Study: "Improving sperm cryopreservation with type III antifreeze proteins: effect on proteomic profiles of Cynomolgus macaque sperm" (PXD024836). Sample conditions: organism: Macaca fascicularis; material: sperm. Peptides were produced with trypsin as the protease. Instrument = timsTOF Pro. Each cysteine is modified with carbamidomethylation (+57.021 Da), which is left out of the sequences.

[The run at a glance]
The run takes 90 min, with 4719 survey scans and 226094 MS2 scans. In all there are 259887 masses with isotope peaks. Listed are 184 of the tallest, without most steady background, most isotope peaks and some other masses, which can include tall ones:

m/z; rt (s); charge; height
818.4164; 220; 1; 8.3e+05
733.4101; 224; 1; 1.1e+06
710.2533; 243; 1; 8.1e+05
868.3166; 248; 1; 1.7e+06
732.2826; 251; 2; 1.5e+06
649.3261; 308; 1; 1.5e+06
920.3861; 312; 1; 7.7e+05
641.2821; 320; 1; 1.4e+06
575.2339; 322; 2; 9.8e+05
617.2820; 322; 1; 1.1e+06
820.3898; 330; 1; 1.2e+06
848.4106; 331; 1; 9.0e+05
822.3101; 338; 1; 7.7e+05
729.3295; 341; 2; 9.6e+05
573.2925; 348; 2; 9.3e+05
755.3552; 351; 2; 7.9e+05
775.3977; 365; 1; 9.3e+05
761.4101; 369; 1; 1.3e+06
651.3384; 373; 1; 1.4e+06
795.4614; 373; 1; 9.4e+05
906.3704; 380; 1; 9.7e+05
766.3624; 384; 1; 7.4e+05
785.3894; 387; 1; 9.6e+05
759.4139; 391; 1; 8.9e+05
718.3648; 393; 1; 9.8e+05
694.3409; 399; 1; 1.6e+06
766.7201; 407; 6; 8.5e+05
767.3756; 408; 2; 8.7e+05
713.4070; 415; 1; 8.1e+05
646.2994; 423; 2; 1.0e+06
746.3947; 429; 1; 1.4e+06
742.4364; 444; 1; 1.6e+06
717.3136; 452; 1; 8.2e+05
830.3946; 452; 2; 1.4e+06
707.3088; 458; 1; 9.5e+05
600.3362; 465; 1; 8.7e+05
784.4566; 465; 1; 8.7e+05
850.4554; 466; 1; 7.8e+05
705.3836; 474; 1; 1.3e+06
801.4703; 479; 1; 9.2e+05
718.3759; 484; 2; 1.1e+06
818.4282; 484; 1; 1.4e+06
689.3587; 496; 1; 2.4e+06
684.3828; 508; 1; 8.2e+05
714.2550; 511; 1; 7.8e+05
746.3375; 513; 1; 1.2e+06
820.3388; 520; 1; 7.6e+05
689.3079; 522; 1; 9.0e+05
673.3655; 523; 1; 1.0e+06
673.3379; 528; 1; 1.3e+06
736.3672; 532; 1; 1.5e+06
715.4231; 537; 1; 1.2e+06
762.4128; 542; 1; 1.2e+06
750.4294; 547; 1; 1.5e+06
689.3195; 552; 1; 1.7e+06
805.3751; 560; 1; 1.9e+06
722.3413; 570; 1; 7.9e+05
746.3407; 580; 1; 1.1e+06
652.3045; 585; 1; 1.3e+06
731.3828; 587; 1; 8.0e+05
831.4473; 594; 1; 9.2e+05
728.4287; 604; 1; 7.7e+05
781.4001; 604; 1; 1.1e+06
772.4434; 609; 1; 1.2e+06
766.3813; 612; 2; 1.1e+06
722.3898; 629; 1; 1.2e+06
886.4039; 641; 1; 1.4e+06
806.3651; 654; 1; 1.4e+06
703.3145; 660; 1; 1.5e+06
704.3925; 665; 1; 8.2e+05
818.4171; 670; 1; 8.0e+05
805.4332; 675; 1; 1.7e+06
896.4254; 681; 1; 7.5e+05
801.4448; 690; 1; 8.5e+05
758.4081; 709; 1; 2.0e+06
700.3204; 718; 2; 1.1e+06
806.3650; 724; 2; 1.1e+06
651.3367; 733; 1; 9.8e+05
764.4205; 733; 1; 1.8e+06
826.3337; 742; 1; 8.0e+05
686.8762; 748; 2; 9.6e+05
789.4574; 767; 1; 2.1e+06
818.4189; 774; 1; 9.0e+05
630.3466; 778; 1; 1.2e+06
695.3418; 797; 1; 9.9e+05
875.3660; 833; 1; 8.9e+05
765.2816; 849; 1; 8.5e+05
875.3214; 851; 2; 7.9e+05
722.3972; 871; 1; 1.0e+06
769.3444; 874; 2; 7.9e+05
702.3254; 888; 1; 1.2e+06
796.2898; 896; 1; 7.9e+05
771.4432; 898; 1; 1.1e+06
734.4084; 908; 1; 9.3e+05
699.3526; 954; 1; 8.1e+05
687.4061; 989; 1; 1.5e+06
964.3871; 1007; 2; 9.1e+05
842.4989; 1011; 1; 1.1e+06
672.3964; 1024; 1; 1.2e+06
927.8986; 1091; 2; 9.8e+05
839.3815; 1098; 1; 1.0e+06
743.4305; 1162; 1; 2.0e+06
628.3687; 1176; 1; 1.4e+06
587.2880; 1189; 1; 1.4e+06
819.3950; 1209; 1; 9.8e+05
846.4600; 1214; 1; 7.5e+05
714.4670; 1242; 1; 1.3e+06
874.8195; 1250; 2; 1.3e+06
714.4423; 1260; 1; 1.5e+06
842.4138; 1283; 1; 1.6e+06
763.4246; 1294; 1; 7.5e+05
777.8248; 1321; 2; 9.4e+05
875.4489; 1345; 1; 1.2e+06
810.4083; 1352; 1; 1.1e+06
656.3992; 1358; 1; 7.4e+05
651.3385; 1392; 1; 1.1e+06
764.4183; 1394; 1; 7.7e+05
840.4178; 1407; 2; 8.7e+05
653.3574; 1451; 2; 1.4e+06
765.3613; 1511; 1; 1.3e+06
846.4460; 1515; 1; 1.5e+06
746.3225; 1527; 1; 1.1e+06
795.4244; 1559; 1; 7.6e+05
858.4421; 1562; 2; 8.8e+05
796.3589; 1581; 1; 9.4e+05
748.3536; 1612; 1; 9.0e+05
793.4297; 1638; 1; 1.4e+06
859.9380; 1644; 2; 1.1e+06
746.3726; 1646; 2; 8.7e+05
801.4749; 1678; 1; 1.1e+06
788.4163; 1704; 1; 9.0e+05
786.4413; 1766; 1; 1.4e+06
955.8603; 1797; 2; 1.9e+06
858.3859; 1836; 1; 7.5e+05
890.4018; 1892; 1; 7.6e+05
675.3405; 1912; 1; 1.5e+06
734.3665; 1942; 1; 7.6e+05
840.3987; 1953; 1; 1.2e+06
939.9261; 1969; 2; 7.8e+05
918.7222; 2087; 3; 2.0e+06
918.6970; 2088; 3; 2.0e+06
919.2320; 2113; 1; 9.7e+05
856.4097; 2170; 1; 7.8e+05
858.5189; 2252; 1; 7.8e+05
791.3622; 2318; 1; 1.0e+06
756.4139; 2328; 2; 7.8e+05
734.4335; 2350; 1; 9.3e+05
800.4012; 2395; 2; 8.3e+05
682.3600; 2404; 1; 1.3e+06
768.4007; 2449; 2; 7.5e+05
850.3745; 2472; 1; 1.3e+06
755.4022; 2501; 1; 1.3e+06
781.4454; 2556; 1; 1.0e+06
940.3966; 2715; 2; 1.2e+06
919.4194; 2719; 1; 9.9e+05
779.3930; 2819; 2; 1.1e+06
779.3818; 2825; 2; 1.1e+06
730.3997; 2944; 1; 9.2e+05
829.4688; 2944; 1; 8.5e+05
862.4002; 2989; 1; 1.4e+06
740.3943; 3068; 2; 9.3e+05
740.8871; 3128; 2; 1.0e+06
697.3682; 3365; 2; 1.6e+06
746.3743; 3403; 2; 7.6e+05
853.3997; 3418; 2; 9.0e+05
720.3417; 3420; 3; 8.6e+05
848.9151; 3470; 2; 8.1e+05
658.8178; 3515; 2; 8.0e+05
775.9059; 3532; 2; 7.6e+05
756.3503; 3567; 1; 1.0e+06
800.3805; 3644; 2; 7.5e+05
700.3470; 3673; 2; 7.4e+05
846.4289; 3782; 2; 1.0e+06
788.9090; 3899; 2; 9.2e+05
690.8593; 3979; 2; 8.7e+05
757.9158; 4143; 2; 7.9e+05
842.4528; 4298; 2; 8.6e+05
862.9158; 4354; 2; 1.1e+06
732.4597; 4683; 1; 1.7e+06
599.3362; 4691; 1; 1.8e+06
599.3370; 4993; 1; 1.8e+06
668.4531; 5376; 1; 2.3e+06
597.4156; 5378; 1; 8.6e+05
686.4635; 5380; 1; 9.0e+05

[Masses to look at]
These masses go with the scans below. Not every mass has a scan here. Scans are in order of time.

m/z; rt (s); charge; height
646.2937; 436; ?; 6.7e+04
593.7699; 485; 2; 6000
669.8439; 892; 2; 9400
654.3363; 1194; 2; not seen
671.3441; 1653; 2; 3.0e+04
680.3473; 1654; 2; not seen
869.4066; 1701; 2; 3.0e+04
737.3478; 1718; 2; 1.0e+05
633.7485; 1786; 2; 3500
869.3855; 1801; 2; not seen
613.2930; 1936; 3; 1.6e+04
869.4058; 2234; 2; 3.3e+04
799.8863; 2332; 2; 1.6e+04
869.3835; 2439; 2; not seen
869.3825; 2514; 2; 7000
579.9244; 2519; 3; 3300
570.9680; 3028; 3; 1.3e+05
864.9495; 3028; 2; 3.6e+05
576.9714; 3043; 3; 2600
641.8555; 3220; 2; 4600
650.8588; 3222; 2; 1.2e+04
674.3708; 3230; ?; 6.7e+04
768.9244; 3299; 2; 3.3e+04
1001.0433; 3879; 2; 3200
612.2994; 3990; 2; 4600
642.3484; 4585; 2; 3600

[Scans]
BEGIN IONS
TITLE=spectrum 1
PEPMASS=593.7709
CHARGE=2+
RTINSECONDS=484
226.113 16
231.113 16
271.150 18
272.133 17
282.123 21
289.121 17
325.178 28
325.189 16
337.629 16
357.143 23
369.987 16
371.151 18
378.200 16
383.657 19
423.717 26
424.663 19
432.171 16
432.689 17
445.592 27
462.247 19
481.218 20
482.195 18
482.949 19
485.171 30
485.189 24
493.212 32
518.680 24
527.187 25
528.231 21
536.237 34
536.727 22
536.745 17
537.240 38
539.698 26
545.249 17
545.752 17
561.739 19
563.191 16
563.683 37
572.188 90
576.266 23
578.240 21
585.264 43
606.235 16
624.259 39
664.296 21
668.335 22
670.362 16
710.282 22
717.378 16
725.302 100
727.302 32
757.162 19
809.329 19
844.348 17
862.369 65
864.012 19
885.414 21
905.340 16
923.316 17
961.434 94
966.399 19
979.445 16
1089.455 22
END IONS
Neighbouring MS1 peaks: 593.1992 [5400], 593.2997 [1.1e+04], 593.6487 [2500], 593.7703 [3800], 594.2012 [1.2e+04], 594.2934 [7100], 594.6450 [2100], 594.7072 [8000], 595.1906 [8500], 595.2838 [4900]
Peptide candidates: {"PQVHTMDSSGK": "firm"}
Annotation:
- 226.11: b2
- 325.19: b3
- 378.20: y4
- 462.25: b4
- 481.22: y9++
- 493.21: y5
- 536.24: y10-H2O++
- 536.75: y10-NH3++
- 545.25: y10++
- 545.75: y10++ M+1
- 585.26: parent-NH3++
- 624.26: y6
- 725.30: y7
- 844.35: y8-H2O
- 862.37: y8
- 961.43: y9
- 966.40: b9-NH3

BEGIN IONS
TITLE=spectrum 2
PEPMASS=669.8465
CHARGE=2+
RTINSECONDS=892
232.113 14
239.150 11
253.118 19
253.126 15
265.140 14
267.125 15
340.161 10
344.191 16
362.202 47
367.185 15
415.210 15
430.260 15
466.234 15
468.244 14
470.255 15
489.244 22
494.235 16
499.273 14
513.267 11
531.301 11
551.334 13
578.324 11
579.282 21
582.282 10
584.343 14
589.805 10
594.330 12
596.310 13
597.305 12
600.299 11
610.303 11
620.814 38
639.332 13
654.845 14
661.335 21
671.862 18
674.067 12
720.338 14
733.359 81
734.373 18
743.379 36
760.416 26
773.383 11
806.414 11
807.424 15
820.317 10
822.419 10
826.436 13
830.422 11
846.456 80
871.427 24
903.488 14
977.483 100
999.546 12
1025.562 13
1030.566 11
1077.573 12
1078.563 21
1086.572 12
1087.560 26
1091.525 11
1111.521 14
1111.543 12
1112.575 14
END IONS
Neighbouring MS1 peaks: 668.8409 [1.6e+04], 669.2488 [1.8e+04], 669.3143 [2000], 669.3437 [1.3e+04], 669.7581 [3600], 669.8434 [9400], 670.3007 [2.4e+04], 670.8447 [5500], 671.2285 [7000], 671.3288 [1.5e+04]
Peptide candidates: {"VYVMLHQKSPH": "firm"}
Annotation:
- 253.13: y2
- 340.16: y3
- 344.19: b3-H2O
- 362.20: b3
- 367.19: y6++
- 415.21: y7-NH3++
- 468.24: y4
- 489.24: y8++
- 579.28: y5-NH3
- 596.31: y5
- 661.34: parent-NH3++
- 733.36: y6
- 743.38: b6
- 846.46: y7
- 871.43: b7
- 977.48: y8
- 999.55: b8
- 1086.57: b9

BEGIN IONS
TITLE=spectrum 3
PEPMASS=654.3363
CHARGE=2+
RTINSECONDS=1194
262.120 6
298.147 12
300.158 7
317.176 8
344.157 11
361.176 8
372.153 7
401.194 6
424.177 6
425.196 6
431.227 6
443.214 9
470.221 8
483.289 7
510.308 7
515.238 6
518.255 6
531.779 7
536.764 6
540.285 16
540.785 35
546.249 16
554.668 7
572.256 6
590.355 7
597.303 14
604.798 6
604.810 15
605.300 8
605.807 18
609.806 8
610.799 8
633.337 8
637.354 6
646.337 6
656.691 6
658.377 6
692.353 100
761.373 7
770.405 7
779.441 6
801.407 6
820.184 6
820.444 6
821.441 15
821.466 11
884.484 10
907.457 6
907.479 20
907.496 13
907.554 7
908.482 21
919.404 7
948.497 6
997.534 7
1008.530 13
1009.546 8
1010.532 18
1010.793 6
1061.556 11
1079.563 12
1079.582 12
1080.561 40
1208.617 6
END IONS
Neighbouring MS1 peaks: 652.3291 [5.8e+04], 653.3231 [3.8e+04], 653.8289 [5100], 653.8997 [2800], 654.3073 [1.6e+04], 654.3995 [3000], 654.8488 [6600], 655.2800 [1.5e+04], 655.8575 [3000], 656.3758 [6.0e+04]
Peptide candidates: {"VEATSKPGLYDK": "firm"}
Annotation:
- 300.16: b3
- 425.20: y3
- 431.23: int(PGLY)
- 470.22: b5-H2O
- 531.78: y10-NH3++
- 540.29: y10++
- 604.81: y11++
- 692.35: y6
- 770.41: b8
- 820.44: y7
- 907.50: y8
- 1008.53: y9
- 1061.56: y10-H2O
- 1079.58: y10
- 1208.62: y11

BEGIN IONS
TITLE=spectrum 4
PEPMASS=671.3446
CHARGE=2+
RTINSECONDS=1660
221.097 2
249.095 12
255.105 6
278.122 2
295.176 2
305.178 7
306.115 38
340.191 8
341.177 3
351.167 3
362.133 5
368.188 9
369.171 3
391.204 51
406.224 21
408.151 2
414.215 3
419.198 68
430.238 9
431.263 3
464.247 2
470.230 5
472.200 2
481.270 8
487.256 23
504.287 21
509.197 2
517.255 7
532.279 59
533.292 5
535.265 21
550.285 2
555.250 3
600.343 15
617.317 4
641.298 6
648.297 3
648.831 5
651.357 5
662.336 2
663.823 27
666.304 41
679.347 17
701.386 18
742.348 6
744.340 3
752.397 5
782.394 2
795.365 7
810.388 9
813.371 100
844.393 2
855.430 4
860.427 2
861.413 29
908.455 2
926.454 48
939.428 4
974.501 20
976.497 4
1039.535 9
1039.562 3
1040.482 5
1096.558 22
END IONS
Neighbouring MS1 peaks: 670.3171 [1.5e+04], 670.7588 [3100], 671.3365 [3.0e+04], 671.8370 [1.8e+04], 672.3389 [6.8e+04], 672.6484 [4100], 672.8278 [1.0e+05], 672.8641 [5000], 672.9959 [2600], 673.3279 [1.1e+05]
Peptide candidates: {"NT[Dehydrated]GIICTIGPASR": "good"}
Annotation:
- 255.11: b3
- 340.19: a4
- 368.19: b4
- 430.24: y4
- 464.25: b5-NH3
- 470.23: y5-NH3
- 481.27: b5
- 487.26: y5
- 600.34: y6
- 641.30: b6
- 662.34: parent-H2O++
- 701.39: y7
- 742.35: b7
- 844.39: y8-NH3
- 855.43: b8
- 861.41: y8
- 974.50: y9

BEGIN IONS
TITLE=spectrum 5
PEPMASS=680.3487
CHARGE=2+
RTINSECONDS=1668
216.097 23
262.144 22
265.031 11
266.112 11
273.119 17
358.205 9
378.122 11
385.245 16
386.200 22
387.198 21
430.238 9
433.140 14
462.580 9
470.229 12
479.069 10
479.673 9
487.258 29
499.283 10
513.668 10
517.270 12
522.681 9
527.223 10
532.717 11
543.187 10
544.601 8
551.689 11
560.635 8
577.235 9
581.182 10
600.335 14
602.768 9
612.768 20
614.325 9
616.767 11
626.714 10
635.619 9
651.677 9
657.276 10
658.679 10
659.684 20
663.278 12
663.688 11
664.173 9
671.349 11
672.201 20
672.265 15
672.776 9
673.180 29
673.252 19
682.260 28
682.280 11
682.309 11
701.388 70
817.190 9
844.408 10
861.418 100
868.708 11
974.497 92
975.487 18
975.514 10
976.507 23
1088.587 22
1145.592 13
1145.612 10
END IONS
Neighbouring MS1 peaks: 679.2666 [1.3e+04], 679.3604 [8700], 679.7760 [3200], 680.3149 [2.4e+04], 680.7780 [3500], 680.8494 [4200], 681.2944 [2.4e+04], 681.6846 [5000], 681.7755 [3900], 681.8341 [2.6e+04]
Relative to scan 4, the neutral mass is about 18.01 Da heavier. The peaks in common include that scan's y4, y5, y6, y7, y8 and y9. Moved by the same mass: that scan's b3 to 273.12, b4 to 386.20, b5 to 499.28.
Peptide candidates: {"NTGIICTIGPASR": "firm"}
Annotation:
- 216.10: b2
- 273.12: b3
- 358.21: a4
- 386.20: b4
- 430.24: y4
- 470.23: y5-NH3
- 487.26: y5
- 499.28: b5
- 600.34: y6
- 614.33: y12-H2O++
- 671.35: parent-H2O++
- 701.39: y7
- 861.42: y8
- 974.50: y9

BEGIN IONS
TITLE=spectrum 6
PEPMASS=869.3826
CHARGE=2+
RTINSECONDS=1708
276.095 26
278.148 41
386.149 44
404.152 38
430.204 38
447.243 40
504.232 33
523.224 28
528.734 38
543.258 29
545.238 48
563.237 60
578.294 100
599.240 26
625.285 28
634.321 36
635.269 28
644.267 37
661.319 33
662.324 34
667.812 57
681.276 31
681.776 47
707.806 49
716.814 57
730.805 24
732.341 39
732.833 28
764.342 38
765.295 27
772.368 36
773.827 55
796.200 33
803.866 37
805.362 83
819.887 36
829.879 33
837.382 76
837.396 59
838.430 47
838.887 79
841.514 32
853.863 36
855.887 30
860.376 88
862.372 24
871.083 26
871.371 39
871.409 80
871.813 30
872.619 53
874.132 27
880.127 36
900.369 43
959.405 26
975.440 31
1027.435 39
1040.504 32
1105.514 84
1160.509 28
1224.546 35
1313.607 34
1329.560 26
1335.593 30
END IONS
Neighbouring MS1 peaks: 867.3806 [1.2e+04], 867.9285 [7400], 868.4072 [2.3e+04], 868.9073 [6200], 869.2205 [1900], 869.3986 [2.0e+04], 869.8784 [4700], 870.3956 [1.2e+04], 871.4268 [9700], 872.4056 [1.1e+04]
Peptide candidates: unidentified

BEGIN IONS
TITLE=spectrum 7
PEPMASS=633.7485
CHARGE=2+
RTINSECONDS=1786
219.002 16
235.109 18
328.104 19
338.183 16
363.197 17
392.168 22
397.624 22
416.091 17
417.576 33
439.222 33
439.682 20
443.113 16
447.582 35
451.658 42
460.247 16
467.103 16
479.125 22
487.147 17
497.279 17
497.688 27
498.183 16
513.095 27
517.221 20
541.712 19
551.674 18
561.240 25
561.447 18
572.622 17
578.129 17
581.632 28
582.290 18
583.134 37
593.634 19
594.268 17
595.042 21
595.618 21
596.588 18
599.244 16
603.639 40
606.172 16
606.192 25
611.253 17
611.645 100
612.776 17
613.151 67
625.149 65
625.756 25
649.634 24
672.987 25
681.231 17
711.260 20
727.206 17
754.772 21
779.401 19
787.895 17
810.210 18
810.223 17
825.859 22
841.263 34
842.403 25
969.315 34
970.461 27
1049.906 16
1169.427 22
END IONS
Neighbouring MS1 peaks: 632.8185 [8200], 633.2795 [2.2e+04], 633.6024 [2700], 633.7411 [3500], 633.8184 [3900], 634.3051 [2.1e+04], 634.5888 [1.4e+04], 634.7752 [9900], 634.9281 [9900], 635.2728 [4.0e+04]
Peptide candidates: {"PSLQCCEGCR": "good"}
Annotation:
- 392.17: y3
- 541.71: y8++
- 681.23: y5
- 841.26: y6
- 969.32: y7
- 1169.43: y9

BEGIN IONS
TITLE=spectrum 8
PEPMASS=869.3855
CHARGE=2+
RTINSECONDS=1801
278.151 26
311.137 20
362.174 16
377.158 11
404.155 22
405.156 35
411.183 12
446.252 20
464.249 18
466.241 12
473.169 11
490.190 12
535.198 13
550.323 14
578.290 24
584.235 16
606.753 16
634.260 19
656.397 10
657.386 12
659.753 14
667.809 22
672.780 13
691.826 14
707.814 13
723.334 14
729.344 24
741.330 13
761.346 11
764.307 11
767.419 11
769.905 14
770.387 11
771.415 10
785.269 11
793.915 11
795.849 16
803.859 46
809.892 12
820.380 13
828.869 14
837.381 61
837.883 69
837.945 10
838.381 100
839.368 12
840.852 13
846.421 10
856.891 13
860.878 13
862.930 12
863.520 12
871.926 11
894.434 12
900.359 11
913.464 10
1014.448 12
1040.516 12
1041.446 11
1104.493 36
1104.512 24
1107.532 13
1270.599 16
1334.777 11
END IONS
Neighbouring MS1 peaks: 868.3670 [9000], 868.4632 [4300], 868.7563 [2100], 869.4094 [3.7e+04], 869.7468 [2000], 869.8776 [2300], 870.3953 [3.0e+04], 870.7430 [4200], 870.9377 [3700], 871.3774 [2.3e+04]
Peptide candidates: {"MSGQMVEHLM[Oxidation]NSVMK": "firm"}
Annotation:
- 278.15: y2
- 404.16: b4
- 464.25: y4
- 535.20: b5
- 578.29: y5
- 634.26: b6
- 667.81: y11++
- 803.86: y14++
- 837.38: parent-CH4SO++
- 837.88: parent-CH4SO++ M+1
- 838.38: parent-CH4SO++ M+2
- 860.88: parent-NH3++
- 900.36: b8
- 1104.51: y9

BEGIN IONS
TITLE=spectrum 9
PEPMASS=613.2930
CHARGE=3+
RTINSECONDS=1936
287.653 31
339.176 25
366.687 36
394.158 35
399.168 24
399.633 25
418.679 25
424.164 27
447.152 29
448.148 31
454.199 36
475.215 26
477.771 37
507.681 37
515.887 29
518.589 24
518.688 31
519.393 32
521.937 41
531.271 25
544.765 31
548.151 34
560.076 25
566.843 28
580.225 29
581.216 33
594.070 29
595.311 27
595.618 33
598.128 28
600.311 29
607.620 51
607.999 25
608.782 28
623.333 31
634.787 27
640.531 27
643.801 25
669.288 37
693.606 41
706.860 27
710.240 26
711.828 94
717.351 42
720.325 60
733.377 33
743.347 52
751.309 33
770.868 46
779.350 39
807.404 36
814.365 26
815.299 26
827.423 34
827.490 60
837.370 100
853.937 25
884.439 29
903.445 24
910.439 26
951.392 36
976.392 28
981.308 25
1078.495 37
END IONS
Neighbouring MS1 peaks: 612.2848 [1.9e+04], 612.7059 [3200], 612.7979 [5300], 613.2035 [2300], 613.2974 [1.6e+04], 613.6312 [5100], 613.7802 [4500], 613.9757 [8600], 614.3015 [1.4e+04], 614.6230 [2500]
Peptide candidates: {"ADLVHSHIQSNELCSK": "tentative"}
Annotation:
- 607.62: parent-NH3+++
- 711.83: y12-NH3++
- 720.33: y12++
- 837.37: y7

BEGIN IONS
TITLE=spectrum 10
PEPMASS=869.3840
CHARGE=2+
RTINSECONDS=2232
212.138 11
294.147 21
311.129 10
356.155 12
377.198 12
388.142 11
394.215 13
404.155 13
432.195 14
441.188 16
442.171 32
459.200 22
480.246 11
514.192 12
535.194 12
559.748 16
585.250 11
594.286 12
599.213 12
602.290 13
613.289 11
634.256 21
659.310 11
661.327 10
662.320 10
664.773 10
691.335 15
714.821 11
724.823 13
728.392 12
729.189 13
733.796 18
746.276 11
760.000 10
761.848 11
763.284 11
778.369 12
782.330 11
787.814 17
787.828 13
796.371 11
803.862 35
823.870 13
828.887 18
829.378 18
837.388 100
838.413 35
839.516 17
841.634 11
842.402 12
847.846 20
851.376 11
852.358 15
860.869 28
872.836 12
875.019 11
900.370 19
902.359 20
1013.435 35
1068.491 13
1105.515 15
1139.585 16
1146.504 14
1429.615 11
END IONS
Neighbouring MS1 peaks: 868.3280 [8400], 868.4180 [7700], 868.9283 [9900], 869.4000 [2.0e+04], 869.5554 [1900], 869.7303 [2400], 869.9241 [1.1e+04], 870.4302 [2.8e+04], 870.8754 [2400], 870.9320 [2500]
The same precursor as scan 8, but 7 min later. A modification may sit on another residue here, which would move the fragments between the two sites. Recurring here: that scan's b4, b5, b6, b8 and y14++.
Peptide candidates: {"MSGQMVEHLMNSVM[Oxidation]K": "firm"}
Annotation:
- 294.15: y2
- 404.16: b4
- 442.17: b8-NH3++
- 480.25: y4
- 535.19: b5
- 594.29: y5
- 602.29: y10++
- 634.26: b6
- 659.31: y11-NH3++
- 661.33: y6-CH4SO
- 664.77: b12-NH3++
- 746.28: b7-NH3
- 787.83: b14-NH3++
- 803.86: y14++
- 837.39: parent-CH4SO++
- 838.41: y7
- 860.87: parent-NH3++
- 900.37: b8
- 1013.44: b9

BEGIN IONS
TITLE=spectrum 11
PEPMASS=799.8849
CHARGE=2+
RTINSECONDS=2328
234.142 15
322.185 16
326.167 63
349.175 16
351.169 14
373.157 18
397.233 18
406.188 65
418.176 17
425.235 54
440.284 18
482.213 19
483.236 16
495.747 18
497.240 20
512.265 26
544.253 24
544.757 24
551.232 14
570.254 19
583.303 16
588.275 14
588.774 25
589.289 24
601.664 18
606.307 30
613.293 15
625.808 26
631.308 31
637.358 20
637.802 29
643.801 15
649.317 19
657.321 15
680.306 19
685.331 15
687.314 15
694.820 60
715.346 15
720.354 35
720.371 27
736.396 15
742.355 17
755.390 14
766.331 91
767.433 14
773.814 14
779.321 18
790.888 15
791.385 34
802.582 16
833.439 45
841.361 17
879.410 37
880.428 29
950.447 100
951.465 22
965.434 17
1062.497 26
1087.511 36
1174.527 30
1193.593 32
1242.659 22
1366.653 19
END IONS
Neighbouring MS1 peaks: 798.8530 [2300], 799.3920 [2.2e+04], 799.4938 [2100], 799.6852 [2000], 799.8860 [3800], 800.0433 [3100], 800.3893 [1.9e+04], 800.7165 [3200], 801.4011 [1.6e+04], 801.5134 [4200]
Peptide candidates: {"PLDVSHAICSIGDSK": "firm"}
Annotation:
- 234.14: y2
- 322.19: int(HAI)
- 326.17: b3
- 406.19: y4
- 425.24: b4
- 482.21: int(HAIC)
- 497.24: b9++
- 512.27: b5
- 544.25: y10++
- 544.76: y10++ M+1
- 606.31: y6
- 625.81: b12++
- 631.31: b6-H2O
- 649.32: b6
- 694.82: y13++
- 720.37: b7
- 742.36: y14-H2O++
- 766.33: y7
- 790.89: parent-H2O++
- 791.39: parent-NH3++
- 833.44: b8
- 879.41: y8
- 950.45: y9
- 1062.50: b10-H2O
- 1087.51: y10
- 1174.53: y11
- 1193.59: b11

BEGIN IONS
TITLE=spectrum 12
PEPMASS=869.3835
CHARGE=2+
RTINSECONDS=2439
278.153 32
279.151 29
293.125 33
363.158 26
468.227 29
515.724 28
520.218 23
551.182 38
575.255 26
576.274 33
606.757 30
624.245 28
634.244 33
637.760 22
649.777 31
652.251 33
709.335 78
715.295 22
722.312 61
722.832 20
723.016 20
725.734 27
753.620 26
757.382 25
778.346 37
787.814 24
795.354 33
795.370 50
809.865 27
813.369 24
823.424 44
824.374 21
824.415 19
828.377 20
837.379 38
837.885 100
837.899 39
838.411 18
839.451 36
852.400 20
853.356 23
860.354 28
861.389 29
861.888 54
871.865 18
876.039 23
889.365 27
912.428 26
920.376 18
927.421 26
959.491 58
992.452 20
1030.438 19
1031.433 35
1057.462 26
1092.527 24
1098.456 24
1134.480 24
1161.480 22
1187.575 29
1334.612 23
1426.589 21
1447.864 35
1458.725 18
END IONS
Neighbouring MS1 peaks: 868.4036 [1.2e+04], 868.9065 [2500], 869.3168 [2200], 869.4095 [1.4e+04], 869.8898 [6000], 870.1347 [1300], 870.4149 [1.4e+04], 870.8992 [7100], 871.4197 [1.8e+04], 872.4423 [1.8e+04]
Peptide candidates: {"MSGQM[Oxidation]VEHLMNSVMK": "speculative"}
Annotation:
- 278.15: y2
- 551.18: b5
- 637.76: b11++
- 709.34: y6
- 722.31: b13-NH3++
- 722.83: y12-H2O++
- 787.81: b14-NH3++
- 795.35: y14-NH3++
- 959.49: y8
- 1187.58: y10
- 1334.61: y11

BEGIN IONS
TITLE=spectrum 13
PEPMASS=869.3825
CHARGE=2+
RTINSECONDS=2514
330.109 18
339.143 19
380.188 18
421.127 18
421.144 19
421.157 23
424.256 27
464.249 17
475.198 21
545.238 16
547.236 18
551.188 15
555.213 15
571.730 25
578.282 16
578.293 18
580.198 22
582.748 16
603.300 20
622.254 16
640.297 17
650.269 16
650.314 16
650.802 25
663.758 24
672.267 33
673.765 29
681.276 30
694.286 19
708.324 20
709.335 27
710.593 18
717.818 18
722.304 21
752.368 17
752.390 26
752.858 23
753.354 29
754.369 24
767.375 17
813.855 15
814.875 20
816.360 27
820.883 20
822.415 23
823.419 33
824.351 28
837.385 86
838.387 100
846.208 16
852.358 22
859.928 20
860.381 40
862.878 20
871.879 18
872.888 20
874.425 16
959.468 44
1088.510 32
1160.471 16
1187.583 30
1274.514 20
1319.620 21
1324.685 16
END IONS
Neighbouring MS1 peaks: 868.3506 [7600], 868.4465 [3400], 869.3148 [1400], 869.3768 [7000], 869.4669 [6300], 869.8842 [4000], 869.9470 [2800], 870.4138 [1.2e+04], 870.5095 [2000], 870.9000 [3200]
Peptide candidates: {"MSGQM[Oxidation]VEHLMNSVMK": "fair", "M[Oxidation]SGQMVEHLMNSVMK": "speculative"}
The peaks do not settle the modification site.
Annotation (top candidate):
- 380.19: int(EHL)
- 464.25: y4
- 551.19: b5
- 571.73: b10-H2O++
- 578.29: y5
- 650.27: b6
- 672.27: b12-H2O++
- 681.28: b12++
- 709.34: y6
- 722.30: b13-NH3++
- 822.42: y7
- 837.39: parent-CH4SO++
- 852.36: b8-CH4SO
- 860.38: parent-H2O++
- 959.47: y8
- 1088.51: y9
- 1160.47: b10
- 1187.58: y10
- 1274.51: b11

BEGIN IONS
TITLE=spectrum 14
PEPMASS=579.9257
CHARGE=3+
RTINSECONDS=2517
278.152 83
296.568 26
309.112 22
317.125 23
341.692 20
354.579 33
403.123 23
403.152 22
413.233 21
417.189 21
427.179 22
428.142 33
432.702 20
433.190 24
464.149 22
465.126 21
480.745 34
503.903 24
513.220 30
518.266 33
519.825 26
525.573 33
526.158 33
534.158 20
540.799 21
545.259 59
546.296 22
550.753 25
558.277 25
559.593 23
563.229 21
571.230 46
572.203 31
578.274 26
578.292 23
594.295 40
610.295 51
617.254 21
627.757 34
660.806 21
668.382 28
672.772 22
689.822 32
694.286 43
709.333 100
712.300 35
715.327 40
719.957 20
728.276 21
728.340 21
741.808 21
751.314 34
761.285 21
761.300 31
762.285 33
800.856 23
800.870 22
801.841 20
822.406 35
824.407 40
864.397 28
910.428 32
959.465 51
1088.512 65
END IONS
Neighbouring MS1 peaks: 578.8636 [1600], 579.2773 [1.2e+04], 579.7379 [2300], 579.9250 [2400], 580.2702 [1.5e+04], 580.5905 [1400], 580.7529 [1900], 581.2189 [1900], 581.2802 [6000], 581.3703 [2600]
Peptide candidates: {"M[Oxidation]SGQMVEHLMNSVMK": "tentative", "MSGQM[Oxidation]VEHLMNSVMK": "tentative"}
The peaks do not settle the modification site.
Annotation (top candidate):
- 278.15: y2
- 317.13: int(GQM)
- 403.12: b4-NH3
- 534.16: b5-NH3
- 578.29: y5
- 594.30: y10++
- 672.77: b12-NH3++
- 709.33: y6
- 715.33: y12-NH3++
- 761.30: b7-H2O
- 762.29: b7-NH3
- 822.41: y7
- 959.47: y8
- 1088.51: y9

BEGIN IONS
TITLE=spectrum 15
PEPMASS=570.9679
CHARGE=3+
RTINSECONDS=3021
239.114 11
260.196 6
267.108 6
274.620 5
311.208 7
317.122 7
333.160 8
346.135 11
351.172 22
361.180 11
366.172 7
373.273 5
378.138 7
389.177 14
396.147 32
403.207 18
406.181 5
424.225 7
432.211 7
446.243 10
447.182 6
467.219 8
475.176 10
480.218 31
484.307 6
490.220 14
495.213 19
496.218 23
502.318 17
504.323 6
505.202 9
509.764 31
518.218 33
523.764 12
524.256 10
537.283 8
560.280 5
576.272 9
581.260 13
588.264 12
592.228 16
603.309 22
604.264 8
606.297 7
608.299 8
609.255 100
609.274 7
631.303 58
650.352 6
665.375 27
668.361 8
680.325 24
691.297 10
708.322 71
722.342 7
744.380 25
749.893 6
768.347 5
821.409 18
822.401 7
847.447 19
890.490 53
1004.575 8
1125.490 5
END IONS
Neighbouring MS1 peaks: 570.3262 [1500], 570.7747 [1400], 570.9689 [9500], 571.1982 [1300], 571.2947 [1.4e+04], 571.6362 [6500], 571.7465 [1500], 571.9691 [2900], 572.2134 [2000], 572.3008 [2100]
Peptide candidates: {"NVHEEVIAT[Dehydrated]AYEIIK": "good"}
Annotation:
- 260.20: y2
- 333.16: b3-H2O
- 351.17: b3
- 366.17: int(VHE)
- 373.27: y3
- 378.14: int(HEE-H2O)
- 389.18: int(AT[Dehydrated]AY)
- 396.15: int(HEE)
- 447.18: int(T[Dehydrated]AYE)
- 480.22: b4
- 484.31: y4-H2O
- 495.21: int(VHEE)
- 502.32: y4
- 523.76: b10++
- 581.26: a5
- 592.23: b5-NH3
- 609.26: b5
- 665.38: y5
- 680.33: a6
- 691.30: b6-NH3
- 708.32: b6
- 821.41: b7
- 890.49: y8

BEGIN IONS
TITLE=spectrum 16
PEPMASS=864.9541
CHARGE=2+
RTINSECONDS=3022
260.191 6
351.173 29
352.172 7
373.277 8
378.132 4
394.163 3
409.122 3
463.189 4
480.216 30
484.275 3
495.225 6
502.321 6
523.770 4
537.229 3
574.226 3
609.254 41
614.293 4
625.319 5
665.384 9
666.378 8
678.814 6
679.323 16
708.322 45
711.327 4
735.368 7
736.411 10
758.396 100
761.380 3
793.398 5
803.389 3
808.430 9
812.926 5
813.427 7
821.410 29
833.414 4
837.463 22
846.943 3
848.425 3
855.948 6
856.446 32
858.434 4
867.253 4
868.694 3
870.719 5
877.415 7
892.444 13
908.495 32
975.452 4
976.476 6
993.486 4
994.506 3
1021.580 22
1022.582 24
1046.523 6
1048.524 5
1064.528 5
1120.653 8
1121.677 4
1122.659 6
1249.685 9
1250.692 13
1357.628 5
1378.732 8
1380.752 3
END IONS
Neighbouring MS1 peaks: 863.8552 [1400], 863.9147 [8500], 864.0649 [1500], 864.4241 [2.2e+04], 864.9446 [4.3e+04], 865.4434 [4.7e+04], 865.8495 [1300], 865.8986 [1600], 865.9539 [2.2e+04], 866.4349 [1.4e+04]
Relative to scan 15, the neutral mass is about 18.01 Da heavier. The peaks in common include scan 15's b4, b5, b6, b7, y2, y3, y4 and y5. Moved by the same mass: scan 15's y8 to 908.50.
Peptide candidates: {"NVHEEVIATAYEIIK": "firm"}
Annotation:
- 260.19: y2
- 351.17: b3
- 373.28: y3
- 463.19: b4-NH3
- 480.22: b4
- 502.32: y4
- 523.77: b10-H2O++
- 609.25: b5
- 614.29: b11++
- 665.38: y5
- 678.81: b12++
- 708.32: b6
- 735.37: b13++
- 736.41: y6
- 758.40: y13++
- 803.39: b7-H2O
- 821.41: b7
- 837.46: y7
- 855.95: parent-H2O++
- 856.45: parent-NH3++
- 892.44: b8
- 908.50: y8
- 976.48: b9-NH3
- 993.49: b9
- 1021.58: y9
- 1022.58: y9 M+1
- 1046.52: b10-H2O
- 1064.53: b10
- 1120.65: y10
- 1249.69: y11
- 1250.69: y11 M+1
- 1378.73: y12

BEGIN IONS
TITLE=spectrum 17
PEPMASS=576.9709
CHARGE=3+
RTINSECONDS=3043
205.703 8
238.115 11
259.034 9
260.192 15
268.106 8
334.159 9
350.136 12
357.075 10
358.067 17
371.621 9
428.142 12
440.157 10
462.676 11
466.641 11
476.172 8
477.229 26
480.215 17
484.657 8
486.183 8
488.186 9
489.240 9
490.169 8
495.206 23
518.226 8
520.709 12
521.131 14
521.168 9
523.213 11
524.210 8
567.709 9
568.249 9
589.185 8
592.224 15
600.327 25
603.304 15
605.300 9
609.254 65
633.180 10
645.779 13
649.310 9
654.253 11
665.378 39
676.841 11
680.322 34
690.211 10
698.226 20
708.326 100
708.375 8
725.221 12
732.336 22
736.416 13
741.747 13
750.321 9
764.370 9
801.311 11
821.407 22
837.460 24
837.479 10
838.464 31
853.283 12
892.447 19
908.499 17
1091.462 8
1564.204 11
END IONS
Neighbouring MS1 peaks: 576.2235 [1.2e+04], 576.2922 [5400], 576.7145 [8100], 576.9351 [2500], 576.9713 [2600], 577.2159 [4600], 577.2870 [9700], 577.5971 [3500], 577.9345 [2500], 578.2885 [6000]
The same neutral mass as scan 16, at another charge and at about the same time. Shared peaks include scan 16's b6, b7, b8, y2, y5, y6, y7 and y8.
Peptide candidates: {"NVHEEVIATAYEIIK": "firm"}
Annotation:
- 260.19: y2
- 477.23: int(AYEI)
- 480.22: b4
- 592.22: b5-NH3
- 605.30: b11-H2O++
- 609.25: b5
- 665.38: y5
- 708.33: b6
- 736.42: y6
- 821.41: b7
- 837.48: y7
- 892.45: b8
- 908.50: y8

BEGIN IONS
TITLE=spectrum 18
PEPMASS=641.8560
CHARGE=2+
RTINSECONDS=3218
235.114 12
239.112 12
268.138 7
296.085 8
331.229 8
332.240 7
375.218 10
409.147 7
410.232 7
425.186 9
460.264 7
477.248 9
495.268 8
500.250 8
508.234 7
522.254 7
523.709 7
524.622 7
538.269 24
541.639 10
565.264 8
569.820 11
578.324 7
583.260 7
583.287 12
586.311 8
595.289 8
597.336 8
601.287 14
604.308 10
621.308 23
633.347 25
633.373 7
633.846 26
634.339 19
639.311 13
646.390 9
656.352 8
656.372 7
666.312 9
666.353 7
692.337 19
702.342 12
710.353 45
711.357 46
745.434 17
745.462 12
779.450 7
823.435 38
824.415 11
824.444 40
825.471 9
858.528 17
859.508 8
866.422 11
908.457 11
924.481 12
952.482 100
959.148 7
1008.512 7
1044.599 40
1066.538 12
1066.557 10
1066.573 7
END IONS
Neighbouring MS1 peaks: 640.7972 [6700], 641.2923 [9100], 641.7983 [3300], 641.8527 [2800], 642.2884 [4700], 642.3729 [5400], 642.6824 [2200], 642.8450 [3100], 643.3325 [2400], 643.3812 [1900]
Peptide candidates: no reliable match

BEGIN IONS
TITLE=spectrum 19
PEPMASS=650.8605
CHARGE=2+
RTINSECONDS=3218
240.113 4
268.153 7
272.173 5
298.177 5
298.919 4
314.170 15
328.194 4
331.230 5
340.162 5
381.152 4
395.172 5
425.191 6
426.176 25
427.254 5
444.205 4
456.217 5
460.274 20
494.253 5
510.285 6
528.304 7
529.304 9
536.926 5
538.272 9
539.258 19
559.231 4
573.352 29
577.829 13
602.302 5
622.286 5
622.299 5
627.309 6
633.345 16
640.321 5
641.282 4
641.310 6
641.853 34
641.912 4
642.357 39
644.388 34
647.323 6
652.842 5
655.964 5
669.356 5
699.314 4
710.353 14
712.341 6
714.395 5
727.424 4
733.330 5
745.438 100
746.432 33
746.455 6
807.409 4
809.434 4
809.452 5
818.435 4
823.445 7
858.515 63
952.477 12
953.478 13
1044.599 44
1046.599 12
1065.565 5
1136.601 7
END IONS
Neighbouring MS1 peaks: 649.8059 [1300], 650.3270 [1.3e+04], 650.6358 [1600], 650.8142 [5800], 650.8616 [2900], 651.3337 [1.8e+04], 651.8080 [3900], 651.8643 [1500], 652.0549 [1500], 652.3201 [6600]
Peptide candidates: {"QQWITALELAK": "firm"}
Annotation:
- 314.17: int(ALE)
- 331.23: y3
- 425.19: b3-H2O
- 426.18: b3-NH3
- 460.27: y4
- 538.27: b4-H2O
- 539.26: b4-NH3
- 573.35: y5
- 577.83: y10-H2O++
- 641.85: parent-H2O++
- 642.36: parent-NH3++
- 644.39: y6
- 710.35: b6-H2O
- 727.42: y7-H2O
- 745.44: y7
- 823.45: b7-H2O
- 858.52: y8
- 952.48: b8-H2O
- 953.48: b8-NH3
- 1044.60: y9
- 1065.57: b9-H2O
- 1136.60: b10-H2O

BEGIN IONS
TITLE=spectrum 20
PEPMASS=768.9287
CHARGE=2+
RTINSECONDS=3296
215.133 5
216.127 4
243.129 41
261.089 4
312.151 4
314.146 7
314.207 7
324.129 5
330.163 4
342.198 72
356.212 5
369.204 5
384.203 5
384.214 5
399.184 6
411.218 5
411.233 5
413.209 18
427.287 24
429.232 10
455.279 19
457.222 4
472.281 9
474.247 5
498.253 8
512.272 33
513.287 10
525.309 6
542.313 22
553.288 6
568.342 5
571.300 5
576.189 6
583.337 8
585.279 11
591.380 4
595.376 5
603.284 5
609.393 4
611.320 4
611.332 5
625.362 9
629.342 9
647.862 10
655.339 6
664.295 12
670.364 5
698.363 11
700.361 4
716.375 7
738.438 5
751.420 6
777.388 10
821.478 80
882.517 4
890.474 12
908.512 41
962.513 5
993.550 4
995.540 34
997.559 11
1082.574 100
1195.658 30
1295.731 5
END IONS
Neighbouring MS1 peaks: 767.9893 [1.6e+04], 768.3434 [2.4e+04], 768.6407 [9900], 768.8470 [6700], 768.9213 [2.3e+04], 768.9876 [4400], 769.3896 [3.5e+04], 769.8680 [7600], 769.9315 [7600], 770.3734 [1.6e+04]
Peptide candidates: {"LEVISSSPVLVVTGH": "firm"}
Annotation:
- 215.13: a2
- 243.13: b2
- 314.15: y3
- 314.21: a3
- 342.20: b3
- 413.21: y4
- 427.29: a4
- 429.23: int(EVIS)
- 455.28: b4
- 512.27: y5
- 542.31: b5
- 609.39: int(PVLVVT)
- 611.33: b6-H2O
- 625.36: y6
- 629.34: b6
- 647.86: y13++
- 698.36: b7-H2O
- 716.38: b7
- 821.48: y8
- 908.51: y9
- 995.54: y10
- 1082.57: y11
- 1195.66: y12

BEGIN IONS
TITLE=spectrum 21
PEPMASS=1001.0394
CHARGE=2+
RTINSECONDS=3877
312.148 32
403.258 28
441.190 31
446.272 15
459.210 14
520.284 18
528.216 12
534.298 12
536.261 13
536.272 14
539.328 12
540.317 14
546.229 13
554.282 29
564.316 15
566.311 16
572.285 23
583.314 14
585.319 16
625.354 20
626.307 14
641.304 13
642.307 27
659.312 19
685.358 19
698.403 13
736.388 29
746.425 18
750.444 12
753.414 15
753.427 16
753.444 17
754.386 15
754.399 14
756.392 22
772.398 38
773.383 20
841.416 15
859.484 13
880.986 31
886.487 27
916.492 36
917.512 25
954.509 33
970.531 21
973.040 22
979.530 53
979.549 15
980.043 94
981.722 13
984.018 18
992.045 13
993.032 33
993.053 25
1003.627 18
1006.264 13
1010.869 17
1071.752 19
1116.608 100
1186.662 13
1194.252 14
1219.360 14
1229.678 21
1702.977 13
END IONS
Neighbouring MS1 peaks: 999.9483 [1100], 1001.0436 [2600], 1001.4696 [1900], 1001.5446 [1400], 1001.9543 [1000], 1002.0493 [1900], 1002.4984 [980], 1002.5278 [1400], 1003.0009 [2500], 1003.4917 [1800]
Peptide candidates: {"ELSELSLLSLYGIHK[Carbamyl]QK": "tentative", "EISELSLLSLYGIHK[Carbamyl]QK": "speculative"}
The I/L forms fit the peaks equally well.
Annotation (top candidate):
- 312.15: b3-H2O
- 441.19: b4-H2O
- 446.27: y3
- 459.21: b4
- 554.28: b5-H2O
- 566.31: y4-NH3
- 572.29: b5
- 583.31: y4
- 641.30: b6-H2O
- 659.31: b6
- 753.44: y6
- 754.40: b7-H2O
- 772.40: b7
- 916.49: y7
- 954.51: b9-H2O
- 992.05: parent-H2O++
- 1116.61: y9
- 1229.68: y10

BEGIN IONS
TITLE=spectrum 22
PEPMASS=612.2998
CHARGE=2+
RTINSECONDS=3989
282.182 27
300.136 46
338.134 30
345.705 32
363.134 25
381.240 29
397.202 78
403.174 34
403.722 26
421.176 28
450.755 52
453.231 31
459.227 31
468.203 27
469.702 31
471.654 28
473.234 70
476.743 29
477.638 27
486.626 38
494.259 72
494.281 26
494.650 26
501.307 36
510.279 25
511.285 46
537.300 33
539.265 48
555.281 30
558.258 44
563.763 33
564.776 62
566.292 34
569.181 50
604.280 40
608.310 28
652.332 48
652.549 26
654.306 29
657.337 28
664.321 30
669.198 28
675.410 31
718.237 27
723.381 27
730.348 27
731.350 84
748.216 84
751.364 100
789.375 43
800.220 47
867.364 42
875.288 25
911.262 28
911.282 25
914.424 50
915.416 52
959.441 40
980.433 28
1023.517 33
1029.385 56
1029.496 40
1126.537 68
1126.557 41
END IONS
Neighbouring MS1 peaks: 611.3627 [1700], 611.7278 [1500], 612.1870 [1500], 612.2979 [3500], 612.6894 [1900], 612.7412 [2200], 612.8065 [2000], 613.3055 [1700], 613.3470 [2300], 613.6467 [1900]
Peptide candidates: {"PPAIDWAYYK": "firm"}
Annotation:
- 473.23: y3
- 494.26: b5
- 730.35: y5
- 751.36: b7
- 914.42: b8
- 1029.50: y8
- 1126.56: y9

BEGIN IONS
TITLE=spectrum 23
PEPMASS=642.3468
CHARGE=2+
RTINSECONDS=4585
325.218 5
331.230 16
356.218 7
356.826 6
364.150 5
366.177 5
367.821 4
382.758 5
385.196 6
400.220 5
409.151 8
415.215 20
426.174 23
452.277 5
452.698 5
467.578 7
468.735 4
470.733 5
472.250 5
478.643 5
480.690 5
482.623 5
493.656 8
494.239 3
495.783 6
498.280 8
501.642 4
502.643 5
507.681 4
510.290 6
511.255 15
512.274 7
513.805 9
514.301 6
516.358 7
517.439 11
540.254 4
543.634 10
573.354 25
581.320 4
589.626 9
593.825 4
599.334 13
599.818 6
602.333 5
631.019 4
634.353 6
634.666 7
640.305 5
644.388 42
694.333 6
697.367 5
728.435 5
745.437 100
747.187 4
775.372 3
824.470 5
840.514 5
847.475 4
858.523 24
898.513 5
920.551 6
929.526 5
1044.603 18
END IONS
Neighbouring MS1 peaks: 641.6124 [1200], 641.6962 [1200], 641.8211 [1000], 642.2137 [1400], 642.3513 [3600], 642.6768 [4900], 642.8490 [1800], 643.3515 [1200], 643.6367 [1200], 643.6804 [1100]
Relative to scan 19, the neutral mass is about 17.03 Da lighter. The peaks in common include scan 19's y3, y5, y6, y7, y8 and y9.
Peptide candidates: {"[Gln->pyro-Glu]-QQWITALELAK": "firm"}
Annotation:
- 331.23: y3
- 409.15: b3-NH3
- 415.22: int(TALE)
- 426.17: b3
- 472.25: int(WITA)
- 513.81: y9-H2O++
- 573.35: y5
- 640.31: b5
- 644.39: y6
- 745.44: y7
- 840.51: y8-H2O
- 858.52: y8
- 1044.60: y9

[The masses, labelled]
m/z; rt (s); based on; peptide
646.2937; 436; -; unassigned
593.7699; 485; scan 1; PQVHTMDSSGK
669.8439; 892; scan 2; VYVMLHQKSPH
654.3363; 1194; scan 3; VEATSKPGLYDK
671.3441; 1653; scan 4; NT[Dehydrated]GIICTIGPASR
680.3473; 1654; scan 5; NTGIICTIGPASR
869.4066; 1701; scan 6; unassigned
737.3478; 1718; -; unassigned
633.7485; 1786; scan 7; PSLQCCEGCR
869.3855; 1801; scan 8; MSGQMVEHLM[Oxidation]NSVMK
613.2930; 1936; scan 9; ADLVHSHIQSNELCSK (only a guess)
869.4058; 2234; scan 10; MSGQMVEHLMNSVM[Oxidation]K
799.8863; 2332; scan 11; PLDVSHAICSIGDSK
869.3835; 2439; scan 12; MSGQM[Oxidation]VEHLMNSVMK (only a guess)
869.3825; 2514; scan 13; MSGQM[Oxidation]VEHLMNSVMK (site uncertain)
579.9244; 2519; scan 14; M[Oxidation]SGQMVEHLMNSVMK (site uncertain)
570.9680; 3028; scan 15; NVHEEVIAT[Dehydrated]AYEIIK
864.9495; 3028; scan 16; NVHEEVIATAYEIIK
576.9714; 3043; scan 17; NVHEEVIATAYEIIK
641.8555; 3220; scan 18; unassigned
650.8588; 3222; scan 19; QQWITALELAK
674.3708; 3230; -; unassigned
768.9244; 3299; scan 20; LEVISSSPVLVVTGH
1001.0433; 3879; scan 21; ELSELSLLSLYGIHK[Carbamyl]QK (only a guess)
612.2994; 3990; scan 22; PPAIDWAYYK
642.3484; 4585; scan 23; [Gln->pyro-Glu]-QQWITALELAK